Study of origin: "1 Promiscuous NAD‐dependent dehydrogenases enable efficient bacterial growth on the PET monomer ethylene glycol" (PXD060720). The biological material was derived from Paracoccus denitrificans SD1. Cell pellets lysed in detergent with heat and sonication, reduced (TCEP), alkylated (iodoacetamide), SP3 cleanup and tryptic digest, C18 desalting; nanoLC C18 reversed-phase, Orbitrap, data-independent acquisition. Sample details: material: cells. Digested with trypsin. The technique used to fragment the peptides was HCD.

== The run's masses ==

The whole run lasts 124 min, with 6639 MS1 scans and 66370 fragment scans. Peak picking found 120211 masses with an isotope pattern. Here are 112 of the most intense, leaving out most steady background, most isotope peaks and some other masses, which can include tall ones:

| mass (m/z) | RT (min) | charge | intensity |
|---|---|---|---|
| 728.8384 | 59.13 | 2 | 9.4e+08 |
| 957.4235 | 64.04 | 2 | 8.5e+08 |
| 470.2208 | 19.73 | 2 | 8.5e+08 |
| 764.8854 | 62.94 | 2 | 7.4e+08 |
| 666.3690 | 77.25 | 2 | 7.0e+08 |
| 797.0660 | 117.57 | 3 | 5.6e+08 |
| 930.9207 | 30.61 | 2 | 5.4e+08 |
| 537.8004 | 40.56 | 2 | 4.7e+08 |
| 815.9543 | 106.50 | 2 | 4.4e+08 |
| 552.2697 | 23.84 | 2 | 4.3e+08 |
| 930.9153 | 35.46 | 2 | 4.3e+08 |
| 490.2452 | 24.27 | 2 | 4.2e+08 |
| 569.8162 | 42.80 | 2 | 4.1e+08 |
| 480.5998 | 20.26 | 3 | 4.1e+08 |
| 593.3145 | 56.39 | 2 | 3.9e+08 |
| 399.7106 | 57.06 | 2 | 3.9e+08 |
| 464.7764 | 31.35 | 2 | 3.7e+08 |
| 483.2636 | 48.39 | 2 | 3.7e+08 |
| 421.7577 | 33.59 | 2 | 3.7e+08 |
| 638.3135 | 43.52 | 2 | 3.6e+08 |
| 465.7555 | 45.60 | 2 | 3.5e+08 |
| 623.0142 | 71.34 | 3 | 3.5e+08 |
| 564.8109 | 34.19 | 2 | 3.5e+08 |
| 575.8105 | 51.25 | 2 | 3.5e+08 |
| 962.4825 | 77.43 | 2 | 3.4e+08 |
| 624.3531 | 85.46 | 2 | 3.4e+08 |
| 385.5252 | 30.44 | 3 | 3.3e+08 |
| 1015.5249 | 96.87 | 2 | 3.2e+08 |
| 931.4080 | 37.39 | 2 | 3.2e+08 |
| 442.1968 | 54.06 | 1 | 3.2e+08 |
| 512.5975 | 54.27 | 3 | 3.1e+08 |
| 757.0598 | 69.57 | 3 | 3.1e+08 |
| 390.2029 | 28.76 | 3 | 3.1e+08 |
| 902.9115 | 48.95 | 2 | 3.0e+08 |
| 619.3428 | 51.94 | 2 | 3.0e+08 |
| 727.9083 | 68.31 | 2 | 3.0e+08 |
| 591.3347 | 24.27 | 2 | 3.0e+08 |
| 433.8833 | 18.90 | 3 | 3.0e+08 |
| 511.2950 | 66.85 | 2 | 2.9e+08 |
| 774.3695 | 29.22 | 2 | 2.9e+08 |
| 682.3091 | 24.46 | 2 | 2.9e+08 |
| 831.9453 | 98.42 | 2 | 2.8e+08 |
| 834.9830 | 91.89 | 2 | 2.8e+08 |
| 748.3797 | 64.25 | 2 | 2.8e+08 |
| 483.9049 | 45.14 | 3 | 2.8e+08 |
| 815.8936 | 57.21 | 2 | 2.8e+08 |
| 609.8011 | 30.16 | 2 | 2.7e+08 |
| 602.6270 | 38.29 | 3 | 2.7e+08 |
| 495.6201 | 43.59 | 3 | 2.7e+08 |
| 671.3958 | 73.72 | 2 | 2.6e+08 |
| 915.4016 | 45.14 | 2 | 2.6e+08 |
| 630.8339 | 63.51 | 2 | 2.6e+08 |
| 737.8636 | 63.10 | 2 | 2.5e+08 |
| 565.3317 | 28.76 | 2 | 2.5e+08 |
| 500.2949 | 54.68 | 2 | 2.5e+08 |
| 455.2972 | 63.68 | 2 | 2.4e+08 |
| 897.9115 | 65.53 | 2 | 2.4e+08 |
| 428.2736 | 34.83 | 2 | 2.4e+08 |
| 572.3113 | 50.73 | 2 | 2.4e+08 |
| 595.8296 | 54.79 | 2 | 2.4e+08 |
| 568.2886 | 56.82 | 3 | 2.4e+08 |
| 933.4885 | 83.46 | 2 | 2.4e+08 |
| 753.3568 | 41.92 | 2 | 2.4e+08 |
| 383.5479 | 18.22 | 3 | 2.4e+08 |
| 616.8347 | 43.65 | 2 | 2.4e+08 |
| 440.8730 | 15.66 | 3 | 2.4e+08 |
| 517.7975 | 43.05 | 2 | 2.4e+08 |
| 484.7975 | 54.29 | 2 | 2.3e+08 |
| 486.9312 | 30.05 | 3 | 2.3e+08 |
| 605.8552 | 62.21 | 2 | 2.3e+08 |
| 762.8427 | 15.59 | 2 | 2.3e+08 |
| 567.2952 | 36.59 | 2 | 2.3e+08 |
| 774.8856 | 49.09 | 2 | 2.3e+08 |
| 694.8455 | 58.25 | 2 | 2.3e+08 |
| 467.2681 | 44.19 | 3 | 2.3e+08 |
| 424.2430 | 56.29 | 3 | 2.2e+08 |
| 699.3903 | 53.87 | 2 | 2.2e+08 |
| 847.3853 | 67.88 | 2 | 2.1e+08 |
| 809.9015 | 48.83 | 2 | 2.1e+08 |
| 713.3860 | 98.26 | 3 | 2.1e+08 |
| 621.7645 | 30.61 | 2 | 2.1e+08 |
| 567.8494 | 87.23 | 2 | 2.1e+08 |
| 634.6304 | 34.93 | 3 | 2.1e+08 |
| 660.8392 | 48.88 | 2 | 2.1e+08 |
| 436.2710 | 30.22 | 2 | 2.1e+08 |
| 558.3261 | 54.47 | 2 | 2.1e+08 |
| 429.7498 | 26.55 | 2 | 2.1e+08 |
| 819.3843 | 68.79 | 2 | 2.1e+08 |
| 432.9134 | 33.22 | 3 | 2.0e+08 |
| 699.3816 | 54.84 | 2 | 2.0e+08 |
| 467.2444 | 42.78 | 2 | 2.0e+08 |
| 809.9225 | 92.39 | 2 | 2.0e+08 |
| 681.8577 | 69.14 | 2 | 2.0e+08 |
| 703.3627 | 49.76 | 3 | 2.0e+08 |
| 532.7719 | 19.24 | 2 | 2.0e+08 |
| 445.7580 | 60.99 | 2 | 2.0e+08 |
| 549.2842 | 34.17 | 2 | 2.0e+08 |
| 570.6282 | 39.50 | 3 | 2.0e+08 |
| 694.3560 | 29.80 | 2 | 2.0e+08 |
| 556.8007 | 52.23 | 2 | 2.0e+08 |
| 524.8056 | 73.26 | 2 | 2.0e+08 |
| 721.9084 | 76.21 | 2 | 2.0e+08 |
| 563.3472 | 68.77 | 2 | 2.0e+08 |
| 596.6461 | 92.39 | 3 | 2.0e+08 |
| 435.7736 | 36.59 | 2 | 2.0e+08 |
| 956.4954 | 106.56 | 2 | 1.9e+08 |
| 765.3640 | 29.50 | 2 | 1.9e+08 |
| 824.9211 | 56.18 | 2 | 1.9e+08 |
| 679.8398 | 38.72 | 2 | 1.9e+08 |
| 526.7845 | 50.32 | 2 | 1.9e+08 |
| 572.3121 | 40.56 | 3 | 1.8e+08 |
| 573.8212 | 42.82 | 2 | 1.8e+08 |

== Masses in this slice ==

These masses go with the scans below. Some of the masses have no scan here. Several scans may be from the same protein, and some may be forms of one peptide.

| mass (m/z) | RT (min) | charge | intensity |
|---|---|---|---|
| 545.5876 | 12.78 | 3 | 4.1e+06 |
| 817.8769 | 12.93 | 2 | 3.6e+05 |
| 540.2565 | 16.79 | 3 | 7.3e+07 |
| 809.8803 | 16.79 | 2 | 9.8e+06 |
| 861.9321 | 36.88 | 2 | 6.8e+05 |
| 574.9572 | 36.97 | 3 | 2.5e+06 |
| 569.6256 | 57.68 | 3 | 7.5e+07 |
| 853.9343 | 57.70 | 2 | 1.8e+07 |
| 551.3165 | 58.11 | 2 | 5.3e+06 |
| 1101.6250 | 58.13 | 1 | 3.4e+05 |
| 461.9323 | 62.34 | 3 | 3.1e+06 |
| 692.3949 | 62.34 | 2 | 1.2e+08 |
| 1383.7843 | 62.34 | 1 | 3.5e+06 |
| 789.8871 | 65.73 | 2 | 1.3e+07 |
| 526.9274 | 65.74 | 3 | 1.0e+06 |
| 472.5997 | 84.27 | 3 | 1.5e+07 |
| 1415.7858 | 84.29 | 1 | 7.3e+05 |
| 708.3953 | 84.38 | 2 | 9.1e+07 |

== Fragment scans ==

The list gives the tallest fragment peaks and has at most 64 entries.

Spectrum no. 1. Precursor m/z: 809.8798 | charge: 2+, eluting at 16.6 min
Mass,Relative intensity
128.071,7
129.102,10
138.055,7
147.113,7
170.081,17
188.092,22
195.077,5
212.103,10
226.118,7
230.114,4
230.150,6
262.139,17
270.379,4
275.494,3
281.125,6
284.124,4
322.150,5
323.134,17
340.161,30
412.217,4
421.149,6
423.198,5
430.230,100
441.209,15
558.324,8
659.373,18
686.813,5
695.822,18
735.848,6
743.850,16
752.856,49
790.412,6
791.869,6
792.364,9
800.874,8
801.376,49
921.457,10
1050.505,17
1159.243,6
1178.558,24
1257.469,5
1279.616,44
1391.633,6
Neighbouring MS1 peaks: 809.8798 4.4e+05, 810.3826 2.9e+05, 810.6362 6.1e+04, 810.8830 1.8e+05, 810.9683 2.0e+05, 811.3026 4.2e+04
Putative IDs:
* NPQTQEMMTKPADK	0.99
Peak assignments: 147.113 -> y1; 262.139 -> y2; 430.230 -> y4; 558.324 -> y5; 659.373 -> y6; 790.412 -> y7; 921.457 -> y8; 1050.505 -> y9; 1178.558 -> y10; 1279.616 -> y11; 752.856 -> y13++; 212.103 -> b2; 340.161 -> b3; 441.209 -> b4; 129.102 -> y1-H2O; 412.217 -> y4-H2O; 695.822 -> y12-NH3++; 743.850 -> y13-H2O++; 195.077 -> b2-NH3; 322.150 -> b3-H2O; 323.134 -> b3-NH3; 423.198 -> b4-H2O; 800.874 -> p-H2O++; 801.376 -> p-NH3++; 226.118 -> internal PQ; 230.114 -> internal QT; 230.150 -> internal TK; 284.124 -> internal PAD

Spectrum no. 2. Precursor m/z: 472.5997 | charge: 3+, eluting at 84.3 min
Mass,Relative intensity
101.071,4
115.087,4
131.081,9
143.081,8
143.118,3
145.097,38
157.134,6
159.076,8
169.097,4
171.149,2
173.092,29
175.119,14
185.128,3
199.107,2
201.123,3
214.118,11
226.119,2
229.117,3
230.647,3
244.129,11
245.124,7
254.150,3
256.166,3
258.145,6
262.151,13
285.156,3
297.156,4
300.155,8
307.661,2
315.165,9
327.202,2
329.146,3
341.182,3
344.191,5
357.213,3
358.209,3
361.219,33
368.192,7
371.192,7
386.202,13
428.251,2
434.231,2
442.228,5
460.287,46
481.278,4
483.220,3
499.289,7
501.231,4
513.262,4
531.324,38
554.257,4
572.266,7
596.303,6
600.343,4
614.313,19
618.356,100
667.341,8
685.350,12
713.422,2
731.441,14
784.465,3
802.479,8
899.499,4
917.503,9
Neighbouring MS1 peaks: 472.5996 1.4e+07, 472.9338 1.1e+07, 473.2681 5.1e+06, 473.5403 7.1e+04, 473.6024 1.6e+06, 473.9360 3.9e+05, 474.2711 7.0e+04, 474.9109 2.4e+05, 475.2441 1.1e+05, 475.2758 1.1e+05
Putative IDs:
* TAAAALDALSAVVSR	0.99
Peak assignments: 175.119 -> y1; 262.151 -> y2; 361.219 -> y3; 460.287 -> y4; 230.647 -> y4++; 531.324 -> y5; 618.356 -> y6; 731.441 -> y7; 802.479 -> y8; 917.503 -> y9; 173.092 -> b2; 244.129 -> b3; 315.165 -> b4; 386.202 -> b5; 499.289 -> b6; 614.313 -> b7; 685.350 -> b8; 245.124 -> y2-NH3; 344.191 -> y3-NH3; 600.343 -> y6-H2O; 784.465 -> y8-H2O; 899.499 -> y9-H2O; 226.119 -> b3-H2O; 297.156 -> b4-H2O; 368.192 -> b5-H2O; 481.278 -> b6-H2O; 596.303 -> b7-H2O; 667.341 -> b8-H2O; 145.097 -> a2; 358.209 -> a5; 115.087 -> internal AA-CO; 131.081 -> internal SA-CO; 143.081 -> internal AA; 157.134 -> internal AL-CO; 159.076 -> internal SA; 185.128 -> internal AL; 201.123 -> internal LS; 214.118 -> internal AAA; 229.117 -> internal LD; 256.166 -> internal AAL; 258.145 -> internal SAV; 285.156 -> internal AAAA; 300.155 -> internal ALD; 327.202 -> internal AAAL; 357.213 -> internal SAVV; 371.192 -> internal AALD

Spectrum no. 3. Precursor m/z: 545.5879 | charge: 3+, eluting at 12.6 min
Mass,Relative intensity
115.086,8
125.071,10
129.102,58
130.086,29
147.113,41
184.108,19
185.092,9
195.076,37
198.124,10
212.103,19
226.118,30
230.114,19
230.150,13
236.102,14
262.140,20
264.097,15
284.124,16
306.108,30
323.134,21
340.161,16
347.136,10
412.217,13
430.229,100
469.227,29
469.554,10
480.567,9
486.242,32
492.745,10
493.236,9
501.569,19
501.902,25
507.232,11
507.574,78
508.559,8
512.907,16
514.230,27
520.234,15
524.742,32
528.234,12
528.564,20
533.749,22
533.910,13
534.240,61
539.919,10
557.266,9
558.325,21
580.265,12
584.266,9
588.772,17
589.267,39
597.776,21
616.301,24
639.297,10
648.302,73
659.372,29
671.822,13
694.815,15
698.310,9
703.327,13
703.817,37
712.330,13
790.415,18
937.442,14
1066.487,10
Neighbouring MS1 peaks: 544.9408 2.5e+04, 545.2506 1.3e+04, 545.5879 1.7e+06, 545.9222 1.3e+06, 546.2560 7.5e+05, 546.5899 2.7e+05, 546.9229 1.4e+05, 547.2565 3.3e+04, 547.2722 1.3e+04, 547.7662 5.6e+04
Against scan 1, the neutral mass is about 16.00 Da heavier. Shared peaks include scan 1's b2, b3, y1, y2, y4, y5, y6 and y7. Shifted by that mass: that scan's y8 to 937.442, y9 to 1066.487.
Putative IDs:
* NPQTQEM[+15.9949]MTKPADK	0.95
* NPQTQEMM[+15.9949]TKPADK	0.05
The doubt is over which residue is modified.
Peak assignments (top candidate): 147.113 -> y1; 262.140 -> y2; 430.229 -> y4; 558.325 -> y5; 659.372 -> y6; 790.415 -> y7; 937.442 -> y8; 469.227 -> y8++; 1066.487 -> y9; 533.749 -> y9++; 597.776 -> y10++; 648.302 -> y11++; 712.330 -> y12++; 507.574 -> y13+++; 212.103 -> b2; 340.161 -> b3; 698.310 -> b6; 129.102 -> y1-H2O; 130.086 -> y1-NH3; 412.217 -> y4-H2O; 524.742 -> y9-H2O++; 588.772 -> y10-H2O++; 589.267 -> y10-NH3++; 616.301 -> y11-CH4SO++; 639.297 -> y11-H2O++; 703.327 -> y12-H2O++; 703.817 -> y12-NH3++; 195.076 -> b2-NH3; 323.134 -> b3-NH3; 184.108 -> a2; 198.124 -> internal PQ-CO; 226.118 -> internal PQ; 230.114 -> internal QT; 230.150 -> internal TK; 284.124 -> internal PAD; 584.266 -> internal PQTQE

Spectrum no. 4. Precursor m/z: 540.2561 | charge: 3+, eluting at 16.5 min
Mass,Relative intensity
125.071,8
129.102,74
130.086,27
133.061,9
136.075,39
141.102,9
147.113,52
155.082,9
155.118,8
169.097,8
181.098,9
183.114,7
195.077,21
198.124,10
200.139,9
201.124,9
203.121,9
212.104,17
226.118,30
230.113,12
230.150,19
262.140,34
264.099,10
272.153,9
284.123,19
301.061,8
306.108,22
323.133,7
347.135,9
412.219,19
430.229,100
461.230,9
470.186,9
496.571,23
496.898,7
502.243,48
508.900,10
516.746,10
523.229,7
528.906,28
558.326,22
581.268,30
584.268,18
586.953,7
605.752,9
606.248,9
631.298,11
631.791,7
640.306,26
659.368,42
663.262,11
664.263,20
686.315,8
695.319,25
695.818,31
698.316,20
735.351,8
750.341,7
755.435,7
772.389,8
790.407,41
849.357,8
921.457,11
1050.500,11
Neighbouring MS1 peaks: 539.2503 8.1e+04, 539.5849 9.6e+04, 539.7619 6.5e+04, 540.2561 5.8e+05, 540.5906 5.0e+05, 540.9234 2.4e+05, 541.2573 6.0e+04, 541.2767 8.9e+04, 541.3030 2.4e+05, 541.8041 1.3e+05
Same neutral mass as scan 1, in a different charge state and at about the same time. Shared peaks include scan 1's y1, y2, y4, y5, y6, y7, y8 and y9.
Putative IDs:
* NPQTQEMMTKPADK	0.99
Peak assignments: 147.113 -> y1; 262.140 -> y2; 430.229 -> y4; 558.326 -> y5; 659.368 -> y6; 790.407 -> y7; 921.457 -> y8; 461.230 -> y8++; 1050.500 -> y9; 640.306 -> y11++; 502.243 -> y13+++; 212.104 -> b2; 698.316 -> b6; 129.102 -> y1-H2O; 130.086 -> y1-NH3; 412.219 -> y4-H2O; 516.746 -> y9-H2O++; 581.268 -> y10-NH3++; 631.298 -> y11-H2O++; 631.791 -> y11-NH3++; 695.818 -> y12-NH3++; 195.077 -> b2-NH3; 323.133 -> b3-NH3; 141.102 -> internal PA-CO; 169.097 -> internal PA; 198.124 -> internal PQ-CO; 226.118 -> internal PQ; 230.113 -> internal QT; 230.150 -> internal TK; 284.123 -> internal PAD; 584.268 -> internal PQTQE

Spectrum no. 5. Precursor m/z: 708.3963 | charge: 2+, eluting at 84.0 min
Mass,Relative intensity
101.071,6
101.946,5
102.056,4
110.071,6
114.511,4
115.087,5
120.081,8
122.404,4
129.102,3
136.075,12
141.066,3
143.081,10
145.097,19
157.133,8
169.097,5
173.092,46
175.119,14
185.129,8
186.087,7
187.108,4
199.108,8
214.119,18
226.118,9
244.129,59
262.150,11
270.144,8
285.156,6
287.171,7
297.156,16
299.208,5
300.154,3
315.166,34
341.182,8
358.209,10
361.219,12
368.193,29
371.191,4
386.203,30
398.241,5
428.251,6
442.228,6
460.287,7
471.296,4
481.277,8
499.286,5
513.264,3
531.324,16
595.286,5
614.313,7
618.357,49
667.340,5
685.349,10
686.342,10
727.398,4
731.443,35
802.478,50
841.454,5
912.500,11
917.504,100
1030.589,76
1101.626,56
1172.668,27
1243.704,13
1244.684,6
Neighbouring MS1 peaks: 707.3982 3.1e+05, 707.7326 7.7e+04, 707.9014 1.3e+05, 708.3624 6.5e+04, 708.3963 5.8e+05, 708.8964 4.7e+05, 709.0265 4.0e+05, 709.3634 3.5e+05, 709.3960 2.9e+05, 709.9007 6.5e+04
The same neutral mass as scan 2, in a different charge state and at about the same time. The peaks in common include scan 2's y2, y3, y4, y5, y6, y7, y8 and y9.
Putative IDs:
* TAAAALDALSAVVSR	0.99
Peak assignments: 175.119 -> y1; 262.150 -> y2; 361.219 -> y3; 460.287 -> y4; 531.324 -> y5; 618.357 -> y6; 731.443 -> y7; 802.478 -> y8; 917.504 -> y9; 1030.589 -> y10; 1101.626 -> y11; 1172.668 -> y12; 1243.704 -> y13; 173.092 -> b2; 244.129 -> b3; 315.166 -> b4; 386.203 -> b5; 499.286 -> b6; 614.313 -> b7; 685.349 -> b8; 226.118 -> b3-H2O; 297.156 -> b4-H2O; 368.193 -> b5-H2O; 481.277 -> b6-H2O; 667.340 -> b8-H2O; 145.097 -> a2; 287.171 -> a4; 358.209 -> a5; 115.087 -> internal AA-CO; 143.081 -> internal AA; 157.133 -> internal AL-CO; 169.097 -> internal VS-H2O; 185.129 -> internal AL; 187.108 -> internal VS; 214.119 -> internal AAA; 285.156 -> internal AAAA; 300.154 -> internal ALD; 371.191 -> internal AALD

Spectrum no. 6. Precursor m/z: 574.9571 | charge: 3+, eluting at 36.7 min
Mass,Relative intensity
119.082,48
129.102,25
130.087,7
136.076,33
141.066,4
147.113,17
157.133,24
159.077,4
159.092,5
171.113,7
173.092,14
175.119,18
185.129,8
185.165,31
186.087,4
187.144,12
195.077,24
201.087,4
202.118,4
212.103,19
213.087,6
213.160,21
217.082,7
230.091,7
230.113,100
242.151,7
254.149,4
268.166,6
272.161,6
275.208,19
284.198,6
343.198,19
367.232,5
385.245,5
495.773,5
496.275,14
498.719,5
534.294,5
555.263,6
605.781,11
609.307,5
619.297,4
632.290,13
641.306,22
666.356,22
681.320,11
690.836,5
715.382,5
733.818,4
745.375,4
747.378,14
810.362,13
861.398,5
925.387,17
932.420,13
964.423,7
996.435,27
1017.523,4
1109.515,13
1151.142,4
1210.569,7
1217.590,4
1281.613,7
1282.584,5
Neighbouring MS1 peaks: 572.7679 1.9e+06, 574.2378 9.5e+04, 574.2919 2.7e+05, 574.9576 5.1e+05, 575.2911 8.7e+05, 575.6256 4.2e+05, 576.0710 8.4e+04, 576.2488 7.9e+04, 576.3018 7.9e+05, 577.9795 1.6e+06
Putative IDs:
* TQLVATLADEM[+15.9949]GSDKK	0.99
Peak assignments: 147.113 -> y1; 275.208 -> y2; 534.294 -> y5; 681.320 -> y6; 810.362 -> y7; 925.387 -> y8; 996.435 -> y9; 498.719 -> y9++; 1109.515 -> y10; 555.263 -> y10++; 1210.569 -> y11; 605.781 -> y11++; 1281.613 -> y12; 641.306 -> y12++; 690.836 -> y13++; 747.378 -> y14++; 230.113 -> b2; 343.198 -> b3; 129.102 -> y1-H2O; 130.087 -> y1-NH3; 861.398 -> y8-CH4SO; 609.307 -> y12-CH4SO++; 632.290 -> y12-H2O++; 715.382 -> y14-CH4SO++; 212.103 -> b2-H2O; 213.087 -> b2-NH3; 496.275 -> b5-NH3; 202.118 -> a2; 157.133 -> internal LA-CO; 171.113 -> internal VA; 173.092 -> internal AT; 185.129 -> internal LA; 185.165 -> internal LV-CO; 213.160 -> internal LV; 242.151 -> internal QL; 254.149 -> internal VAT-H2O; 272.161 -> internal VAT; 284.198 -> internal LVA; 385.245 -> internal LVAT

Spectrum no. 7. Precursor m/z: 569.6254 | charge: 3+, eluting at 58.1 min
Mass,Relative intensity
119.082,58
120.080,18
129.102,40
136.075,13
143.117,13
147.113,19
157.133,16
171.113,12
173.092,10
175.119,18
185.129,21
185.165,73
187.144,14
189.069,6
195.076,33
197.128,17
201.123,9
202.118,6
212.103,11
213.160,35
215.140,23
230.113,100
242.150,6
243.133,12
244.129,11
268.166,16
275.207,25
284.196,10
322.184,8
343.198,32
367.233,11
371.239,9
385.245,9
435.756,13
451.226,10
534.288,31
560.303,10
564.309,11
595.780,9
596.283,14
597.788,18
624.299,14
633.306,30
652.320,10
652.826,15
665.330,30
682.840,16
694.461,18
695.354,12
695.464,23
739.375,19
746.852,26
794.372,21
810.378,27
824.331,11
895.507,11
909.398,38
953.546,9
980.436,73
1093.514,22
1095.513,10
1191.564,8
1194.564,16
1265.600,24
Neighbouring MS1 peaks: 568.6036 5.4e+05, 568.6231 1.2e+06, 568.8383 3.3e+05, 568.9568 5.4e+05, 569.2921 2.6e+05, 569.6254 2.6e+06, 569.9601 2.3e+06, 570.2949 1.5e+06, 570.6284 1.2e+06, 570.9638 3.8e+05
Relative to scan 6, this peptide measures about 16.00 Da lighter. Recurring here: that scan's b2, b3, y1, y2 and y5. Moved by the same mass: that scan's y6 to 665.330, y7 to 794.372, y8 to 909.398, y9 to 980.436, y10 to 1093.514.
Putative IDs:
* TQLVATLADEMGSDKK	0.99
Peak assignments: 147.113 -> y1; 275.207 -> y2; 534.288 -> y5; 665.330 -> y6; 794.372 -> y7; 909.398 -> y8; 980.436 -> y9; 1093.514 -> y10; 1194.564 -> y11; 597.788 -> y11++; 1265.600 -> y12; 633.306 -> y12++; 682.840 -> y13++; 739.375 -> y14++; 230.113 -> b2; 343.198 -> b3; 129.102 -> y1-H2O; 624.299 -> y12-H2O++; 212.103 -> b2-H2O; 202.118 -> a2; 143.117 -> internal VA-CO; 157.133 -> internal LA-CO; 171.113 -> internal VA; 173.092 -> internal AT; 185.129 -> internal LA; 185.165 -> internal LV-CO; 187.144 -> internal TL-CO; 189.069 -> internal MG; 197.128 -> internal TL-H2O; 213.160 -> internal LV; 215.140 -> internal TL; 242.150 -> internal QL; 244.129 -> internal DK; 284.196 -> internal LVA; 385.245 -> internal LVAT

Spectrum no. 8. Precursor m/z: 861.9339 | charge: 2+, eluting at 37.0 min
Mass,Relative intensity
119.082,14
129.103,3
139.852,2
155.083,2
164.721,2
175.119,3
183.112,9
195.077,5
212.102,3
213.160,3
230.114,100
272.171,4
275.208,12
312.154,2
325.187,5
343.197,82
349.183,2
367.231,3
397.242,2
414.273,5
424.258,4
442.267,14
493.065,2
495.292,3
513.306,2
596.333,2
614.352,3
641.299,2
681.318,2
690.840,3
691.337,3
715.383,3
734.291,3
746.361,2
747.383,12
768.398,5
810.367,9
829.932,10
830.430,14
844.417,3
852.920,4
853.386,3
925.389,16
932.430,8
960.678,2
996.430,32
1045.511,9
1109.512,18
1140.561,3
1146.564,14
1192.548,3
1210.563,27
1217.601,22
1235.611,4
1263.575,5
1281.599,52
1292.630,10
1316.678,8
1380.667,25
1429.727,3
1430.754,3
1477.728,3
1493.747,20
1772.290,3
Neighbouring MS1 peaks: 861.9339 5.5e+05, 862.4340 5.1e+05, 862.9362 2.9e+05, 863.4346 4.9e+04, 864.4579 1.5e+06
The same neutral mass as scan 6, in a different charge state and at about the same time. Shared peaks include that scan's y8, y9, y10, y11, y12, y12++, y13++ and y14++.
Putative IDs:
* TQLVATLADEM[+15.9949]GSDKK	0.99
Peak assignments: 275.208 -> y2; 681.318 -> y6; 810.367 -> y7; 925.389 -> y8; 996.430 -> y9; 1109.512 -> y10; 1210.563 -> y11; 1281.599 -> y12; 641.299 -> y12++; 1380.667 -> y13; 690.840 -> y13++; 1493.747 -> y14; 747.383 -> y14++; 230.114 -> b2; 343.197 -> b3; 442.267 -> b4; 513.306 -> b5; 614.352 -> b6; 129.103 -> y1-H2O; 932.430 -> y9-CH4SO; 1045.511 -> y10-CH4SO; 1146.564 -> y11-CH4SO; 1192.548 -> y11-H2O; 1217.601 -> y12-CH4SO; 1263.575 -> y12-H2O; 715.383 -> y14-CH4SO++; 212.102 -> b2-H2O; 325.187 -> b3-H2O; 424.258 -> b4-H2O; 495.292 -> b5-H2O; 596.333 -> b6-H2O; 414.273 -> a4; 829.932 -> p-CH4SO++; 852.920 -> p-H2O++; 213.160 -> internal LV; 691.337 -> y13++ isotope; 830.430 -> p-CH4SO++ isotope

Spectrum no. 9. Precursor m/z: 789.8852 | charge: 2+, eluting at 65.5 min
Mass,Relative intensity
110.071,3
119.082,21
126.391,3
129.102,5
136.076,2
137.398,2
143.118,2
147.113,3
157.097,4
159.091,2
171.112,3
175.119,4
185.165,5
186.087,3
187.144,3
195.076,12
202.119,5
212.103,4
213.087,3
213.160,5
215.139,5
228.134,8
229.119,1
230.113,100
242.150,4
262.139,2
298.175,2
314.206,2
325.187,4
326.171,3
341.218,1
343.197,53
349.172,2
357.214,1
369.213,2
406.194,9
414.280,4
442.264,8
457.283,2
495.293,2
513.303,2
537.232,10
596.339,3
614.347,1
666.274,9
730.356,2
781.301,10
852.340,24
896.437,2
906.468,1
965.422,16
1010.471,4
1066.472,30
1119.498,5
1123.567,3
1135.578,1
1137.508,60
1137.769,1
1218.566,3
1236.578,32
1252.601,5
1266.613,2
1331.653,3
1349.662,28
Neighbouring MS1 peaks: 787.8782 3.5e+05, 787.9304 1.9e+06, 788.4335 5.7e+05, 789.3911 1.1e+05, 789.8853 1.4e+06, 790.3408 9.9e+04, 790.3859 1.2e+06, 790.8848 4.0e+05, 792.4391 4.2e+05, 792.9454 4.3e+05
Relative to scan 7, the neutral mass is about 128.10 Da lighter. Recurring here: scan 7's b2, b3 and y1. Shifted by that mass: that scan's y5 to 406.194 (y4 here), y6 to 537.232 (y5 here), y7 to 666.274 (y6 here), y8 to 781.301 (y7 here), y9 to 852.340 (y8 here).
Putative IDs:
* TQLVATLADEMGSDK	0.99
Peak assignments: 147.113 -> y1; 262.139 -> y2; 349.172 -> y3; 406.194 -> y4; 537.232 -> y5; 666.274 -> y6; 781.301 -> y7; 852.340 -> y8; 965.422 -> y9; 1066.472 -> y10; 1137.508 -> y11; 1236.578 -> y12; 1349.662 -> y13; 230.113 -> b2; 343.197 -> b3; 442.264 -> b4; 513.303 -> b5; 614.347 -> b6; 129.102 -> y1-H2O; 1119.498 -> y11-H2O; 1218.566 -> y12-H2O; 1331.653 -> y13-H2O; 730.356 -> y14-H2O++; 212.103 -> b2-H2O; 213.087 -> b2-NH3; 325.187 -> b3-H2O; 326.171 -> b3-NH3; 495.293 -> b5-H2O; 596.339 -> b6-H2O; 202.119 -> a2; 143.118 -> internal VA-CO; 171.112 -> internal VA; 185.165 -> internal LV-CO; 213.160 -> internal LV; 242.150 -> internal QL; 341.218 -> internal QLV; 357.214 -> internal ATLA
Probably mixed in: TLVMASAGNVAVFDGK [z=2] - 215.139 -> b2; 314.206 -> b3; 906.468 -> y9; 1135.578 -> y12; 1266.613 -> y13

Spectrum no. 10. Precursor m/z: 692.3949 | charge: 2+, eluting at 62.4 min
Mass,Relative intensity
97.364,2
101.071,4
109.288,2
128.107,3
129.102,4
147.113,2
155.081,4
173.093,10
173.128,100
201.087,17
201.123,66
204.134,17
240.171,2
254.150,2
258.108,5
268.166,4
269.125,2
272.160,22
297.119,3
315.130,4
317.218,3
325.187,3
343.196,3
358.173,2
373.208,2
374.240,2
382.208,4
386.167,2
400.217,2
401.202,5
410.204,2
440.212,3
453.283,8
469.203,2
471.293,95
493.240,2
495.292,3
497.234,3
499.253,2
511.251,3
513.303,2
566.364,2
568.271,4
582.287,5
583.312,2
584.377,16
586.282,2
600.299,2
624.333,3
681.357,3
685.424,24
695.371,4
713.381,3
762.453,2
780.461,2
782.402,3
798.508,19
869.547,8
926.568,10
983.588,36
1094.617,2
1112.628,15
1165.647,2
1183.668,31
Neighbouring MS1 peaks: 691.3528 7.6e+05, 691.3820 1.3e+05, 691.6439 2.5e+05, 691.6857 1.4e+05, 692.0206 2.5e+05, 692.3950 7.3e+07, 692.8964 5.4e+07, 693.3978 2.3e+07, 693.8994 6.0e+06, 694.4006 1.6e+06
Putative IDs:
* TVAEGGALTLPGIGK	0.99
Peak assignments: 147.113 -> y1; 204.134 -> y2; 317.218 -> y3; 374.240 -> y4; 471.293 -> y5; 584.377 -> y6; 685.424 -> y7; 798.508 -> y8; 869.547 -> y9; 926.568 -> y10; 983.588 -> y11; 1112.628 -> y12; 1183.668 -> y13; 201.123 -> b2; 272.160 -> b3; 401.202 -> b4; 586.282 -> b7; 129.102 -> y1-H2O; 1094.617 -> y12-H2O; 1165.647 -> y13-H2O; 254.150 -> b3-H2O; 440.212 -> b5-H2O; 497.234 -> b6-H2O; 568.271 -> b7-H2O; 681.357 -> b8-H2O; 782.402 -> b9-H2O; 173.128 -> a2; 373.208 -> a4; 155.081 -> internal PG; 173.093 -> internal AE-CO; 201.087 -> internal AE; 258.108 -> internal AEG; 268.166 -> internal LPG; 315.130 -> internal AEGG; 325.187 -> internal PGIG; 343.196 -> internal GALT

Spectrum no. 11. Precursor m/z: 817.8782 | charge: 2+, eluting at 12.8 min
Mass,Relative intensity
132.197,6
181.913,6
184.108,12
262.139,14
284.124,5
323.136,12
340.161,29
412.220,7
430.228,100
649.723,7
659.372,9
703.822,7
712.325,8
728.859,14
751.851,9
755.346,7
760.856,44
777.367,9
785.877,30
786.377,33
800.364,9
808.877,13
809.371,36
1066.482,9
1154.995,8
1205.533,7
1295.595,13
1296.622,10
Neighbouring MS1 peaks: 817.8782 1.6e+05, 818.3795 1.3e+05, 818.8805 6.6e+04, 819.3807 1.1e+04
The same neutral mass as scan 3, at another charge and at about the same time. Shared peaks include that scan's b3, y2, y4, y6, y9 and y12++.
Putative IDs:
* NPQTQEM[+15.9949]MTKPADK	0.50
* NPQTQEMM[+15.9949]TKPADK	0.45
The doubt is over which residue is modified.
Peak assignments (top candidate): 262.139 -> y2; 430.228 -> y4; 659.372 -> y6; 1066.482 -> y9; 1295.595 -> y11; 712.325 -> y12++; 760.856 -> y13++; 340.161 -> b3; 1205.533 -> b10; 412.220 -> y4-H2O; 703.822 -> y12-NH3++; 728.859 -> y13-CH4SO++; 751.851 -> y13-H2O++; 323.136 -> b3-NH3; 184.108 -> a2; 785.877 -> p-CH4SO++; 808.877 -> p-H2O++; 809.371 -> p-NH3++; 284.124 -> internal PAD; 786.377 -> p-CH4SO++ isotope

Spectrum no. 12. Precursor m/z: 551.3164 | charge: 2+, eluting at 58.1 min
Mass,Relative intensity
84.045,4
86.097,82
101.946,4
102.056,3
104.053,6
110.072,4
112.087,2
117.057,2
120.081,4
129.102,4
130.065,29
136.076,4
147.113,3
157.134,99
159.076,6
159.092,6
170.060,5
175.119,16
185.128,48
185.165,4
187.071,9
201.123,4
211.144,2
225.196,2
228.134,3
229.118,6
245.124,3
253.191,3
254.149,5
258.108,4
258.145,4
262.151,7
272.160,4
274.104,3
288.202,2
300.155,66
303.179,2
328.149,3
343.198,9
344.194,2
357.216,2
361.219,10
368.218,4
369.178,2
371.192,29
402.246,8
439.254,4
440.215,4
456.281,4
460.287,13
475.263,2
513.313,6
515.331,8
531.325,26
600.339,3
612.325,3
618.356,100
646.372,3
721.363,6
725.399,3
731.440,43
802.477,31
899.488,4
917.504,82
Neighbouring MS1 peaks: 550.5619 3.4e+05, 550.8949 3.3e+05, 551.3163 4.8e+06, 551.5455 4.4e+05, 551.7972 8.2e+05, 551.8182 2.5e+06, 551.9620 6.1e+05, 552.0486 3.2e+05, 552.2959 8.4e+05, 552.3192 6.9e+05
Compared with scan 2, the neutral mass is about 314.16 Da lighter. Recurring here: that scan's y2, y3, y4, y5, y6, y7, y8 and y9. Moved by the same mass: scan 2's b6 to 185.128 (b2 here), b7 to 300.155 (b3 here), b8 to 371.192 (b4 here).
Putative IDs:
* ALDALSAVVSR	0.99
Peak assignments: 175.119 -> y1; 262.151 -> y2; 361.219 -> y3; 460.287 -> y4; 531.325 -> y5; 618.356 -> y6; 731.440 -> y7; 802.477 -> y8; 917.504 -> y9; 185.128 -> b2; 300.155 -> b3; 371.192 -> b4; 245.124 -> y2-NH3; 344.194 -> y3-NH3; 513.313 -> y5-H2O; 357.216 -> y7-H2O++; 899.488 -> y9-H2O; 157.134 -> a2; 272.160 -> a3; 343.198 -> a4; 159.076 -> internal SA; 187.071 -> internal DA; 201.123 -> internal LS; 229.118 -> internal LD; 258.145 -> internal SAV; 86.097 -> Imm-L/I; 112.087 -> Imm-R-NH3

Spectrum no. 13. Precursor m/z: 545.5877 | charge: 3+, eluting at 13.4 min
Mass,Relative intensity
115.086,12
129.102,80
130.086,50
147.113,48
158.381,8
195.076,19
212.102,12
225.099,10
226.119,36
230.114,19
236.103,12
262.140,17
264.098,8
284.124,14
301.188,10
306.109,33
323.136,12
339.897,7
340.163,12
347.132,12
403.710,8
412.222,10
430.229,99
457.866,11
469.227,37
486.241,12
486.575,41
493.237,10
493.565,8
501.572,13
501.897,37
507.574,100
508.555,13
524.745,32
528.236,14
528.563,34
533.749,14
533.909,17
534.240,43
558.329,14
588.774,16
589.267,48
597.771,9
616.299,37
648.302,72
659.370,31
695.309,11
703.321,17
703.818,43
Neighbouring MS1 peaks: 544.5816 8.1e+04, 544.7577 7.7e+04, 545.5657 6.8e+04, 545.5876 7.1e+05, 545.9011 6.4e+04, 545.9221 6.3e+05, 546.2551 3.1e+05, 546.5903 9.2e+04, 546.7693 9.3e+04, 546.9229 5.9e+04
The same precursor as scan 3. A modification may sit on another residue here, which would move the fragments between the two sites. Shared peaks include that scan's y2, y4, y5, y6, y8++, y9++, y11++ and y13+++.
Putative IDs:
* NPQTQEMM[+15.9949]TKPADK	0.60
* NPQTQEM[+15.9949]MTKPADK	0.40
The doubt is over which residue is modified.
Peak assignments (top candidate): 147.113 -> y1; 262.140 -> y2; 430.229 -> y4; 558.329 -> y5; 659.370 -> y6; 403.710 -> y7++; 469.227 -> y8++; 533.749 -> y9++; 648.302 -> y11++; 507.574 -> y13+++; 212.102 -> b2; 340.163 -> b3; 129.102 -> y1-H2O; 130.086 -> y1-NH3; 412.222 -> y4-H2O; 524.745 -> y9-H2O++; 588.774 -> y10-H2O++; 589.267 -> y10-NH3++; 616.299 -> y11-CH4SO++; 703.321 -> y12-H2O++; 703.818 -> y12-NH3++; 195.076 -> b2-NH3; 323.136 -> b3-NH3; 226.119 -> internal PQ; 230.114 -> internal QT; 284.124 -> internal PAD

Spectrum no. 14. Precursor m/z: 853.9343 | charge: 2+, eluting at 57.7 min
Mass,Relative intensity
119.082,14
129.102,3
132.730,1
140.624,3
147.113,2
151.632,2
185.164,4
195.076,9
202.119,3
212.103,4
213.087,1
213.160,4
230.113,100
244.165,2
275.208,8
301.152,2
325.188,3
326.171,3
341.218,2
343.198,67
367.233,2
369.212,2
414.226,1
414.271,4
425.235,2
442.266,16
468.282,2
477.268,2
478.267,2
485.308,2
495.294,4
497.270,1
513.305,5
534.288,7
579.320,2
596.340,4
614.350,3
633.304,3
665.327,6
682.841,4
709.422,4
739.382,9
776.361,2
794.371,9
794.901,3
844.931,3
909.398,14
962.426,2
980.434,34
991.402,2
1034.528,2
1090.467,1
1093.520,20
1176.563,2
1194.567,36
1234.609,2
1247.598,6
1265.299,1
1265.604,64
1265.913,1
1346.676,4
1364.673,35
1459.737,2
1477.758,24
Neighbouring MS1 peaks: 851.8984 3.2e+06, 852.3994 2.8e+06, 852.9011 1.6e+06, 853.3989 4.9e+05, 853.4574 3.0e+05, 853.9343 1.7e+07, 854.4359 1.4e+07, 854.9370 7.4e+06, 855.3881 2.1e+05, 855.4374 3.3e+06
The same neutral mass as scan 7, in a different charge state and at about the same time. Shared peaks include that scan's y8, y9, y10, y11, y12, y12++, y13++ and y14++.
Putative IDs:
* TQLVATLADEMGSDKK	0.99
Peak assignments: 147.113 -> y1; 275.208 -> y2; 477.268 -> y4; 534.288 -> y5; 665.327 -> y6; 794.371 -> y7; 909.398 -> y8; 980.434 -> y9; 1093.520 -> y10; 1194.567 -> y11; 1265.604 -> y12; 633.304 -> y12++; 1364.673 -> y13; 682.841 -> y13++; 1477.758 -> y14; 739.382 -> y14++; 230.113 -> b2; 343.198 -> b3; 442.266 -> b4; 513.305 -> b5; 614.350 -> b6; 129.102 -> y1-H2O; 776.361 -> y7-H2O; 962.426 -> y9-H2O; 1176.563 -> y11-H2O; 1247.598 -> y12-H2O; 1459.737 -> y14-H2O; 794.901 -> y15-NH3++; 212.103 -> b2-H2O; 213.087 -> b2-NH3; 325.188 -> b3-H2O; 326.171 -> b3-NH3; 425.235 -> b4-NH3; 495.294 -> b5-H2O; 596.340 -> b6-H2O; 709.422 -> b7-H2O; 202.119 -> a2; 414.271 -> a4; 485.308 -> a5; 844.931 -> p-H2O++; 185.164 -> internal LV-CO; 213.160 -> internal LV; 341.218 -> internal QLV

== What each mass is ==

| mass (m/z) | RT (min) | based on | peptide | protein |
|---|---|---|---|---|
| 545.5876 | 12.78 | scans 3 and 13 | NPQTQEM[+15.9949]MTKPADK (site uncertain) | Histone family protein DNA-binding protein (A1AZ25) |
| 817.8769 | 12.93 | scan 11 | NPQTQEM[+15.9949]MTKPADK (site uncertain) | Histone family protein DNA-binding protein (A1AZ25) |
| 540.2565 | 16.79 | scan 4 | NPQTQEMMTKPADK | Histone family protein DNA-binding protein (A1AZ25) |
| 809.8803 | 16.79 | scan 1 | NPQTQEMMTKPADK | Histone family protein DNA-binding protein (A1AZ25) |
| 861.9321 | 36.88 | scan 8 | TQLVATLADEM[+15.9949]GSDKK | Histone family protein DNA-binding protein (A1AZ25) |
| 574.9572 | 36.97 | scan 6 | TQLVATLADEM[+15.9949]GSDKK | Histone family protein DNA-binding protein (A1AZ25) |
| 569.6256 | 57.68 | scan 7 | TQLVATLADEMGSDKK | Histone family protein DNA-binding protein (A1AZ25) |
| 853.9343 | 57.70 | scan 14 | TQLVATLADEMGSDKK | Histone family protein DNA-binding protein (A1AZ25) |
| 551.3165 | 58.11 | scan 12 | ALDALSAVVSR | Histone family protein DNA-binding protein (A1AZ25) |
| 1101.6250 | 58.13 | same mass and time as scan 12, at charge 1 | ALDALSAVVSR | Histone family protein DNA-binding protein (A1AZ25) |
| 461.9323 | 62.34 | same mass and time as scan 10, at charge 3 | TVAEGGALTLPGIGK | Histone family protein DNA-binding protein (A1AZ25) |
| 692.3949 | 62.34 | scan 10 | TVAEGGALTLPGIGK | Histone family protein DNA-binding protein (A1AZ25) |
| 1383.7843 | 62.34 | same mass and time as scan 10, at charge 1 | TVAEGGALTLPGIGK | Histone family protein DNA-binding protein (A1AZ25) |
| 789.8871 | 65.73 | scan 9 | TQLVATLADEMGSDK | Histone family protein DNA-binding protein (A1AZ25) |
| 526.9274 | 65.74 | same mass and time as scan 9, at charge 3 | TQLVATLADEMGSDK | Histone family protein DNA-binding protein (A1AZ25) |
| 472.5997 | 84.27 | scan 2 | TAAAALDALSAVVSR | Histone family protein DNA-binding protein (A1AZ25) |
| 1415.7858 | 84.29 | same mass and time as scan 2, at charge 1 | TAAAALDALSAVVSR | Histone family protein DNA-binding protein (A1AZ25) |
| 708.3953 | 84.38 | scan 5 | TAAAALDALSAVVSR | Histone family protein DNA-binding protein (A1AZ25) |

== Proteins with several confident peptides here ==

- Scans 1, 2, 3, 4, 5, 6, 7, 8, 9, 10, 11, 12, 13 and 14: 6 peptides of Histone family protein DNA-binding protein (Pden_0405, A1AZ25). These scans cover residues 12-57 and 70-83 of its 99 residues.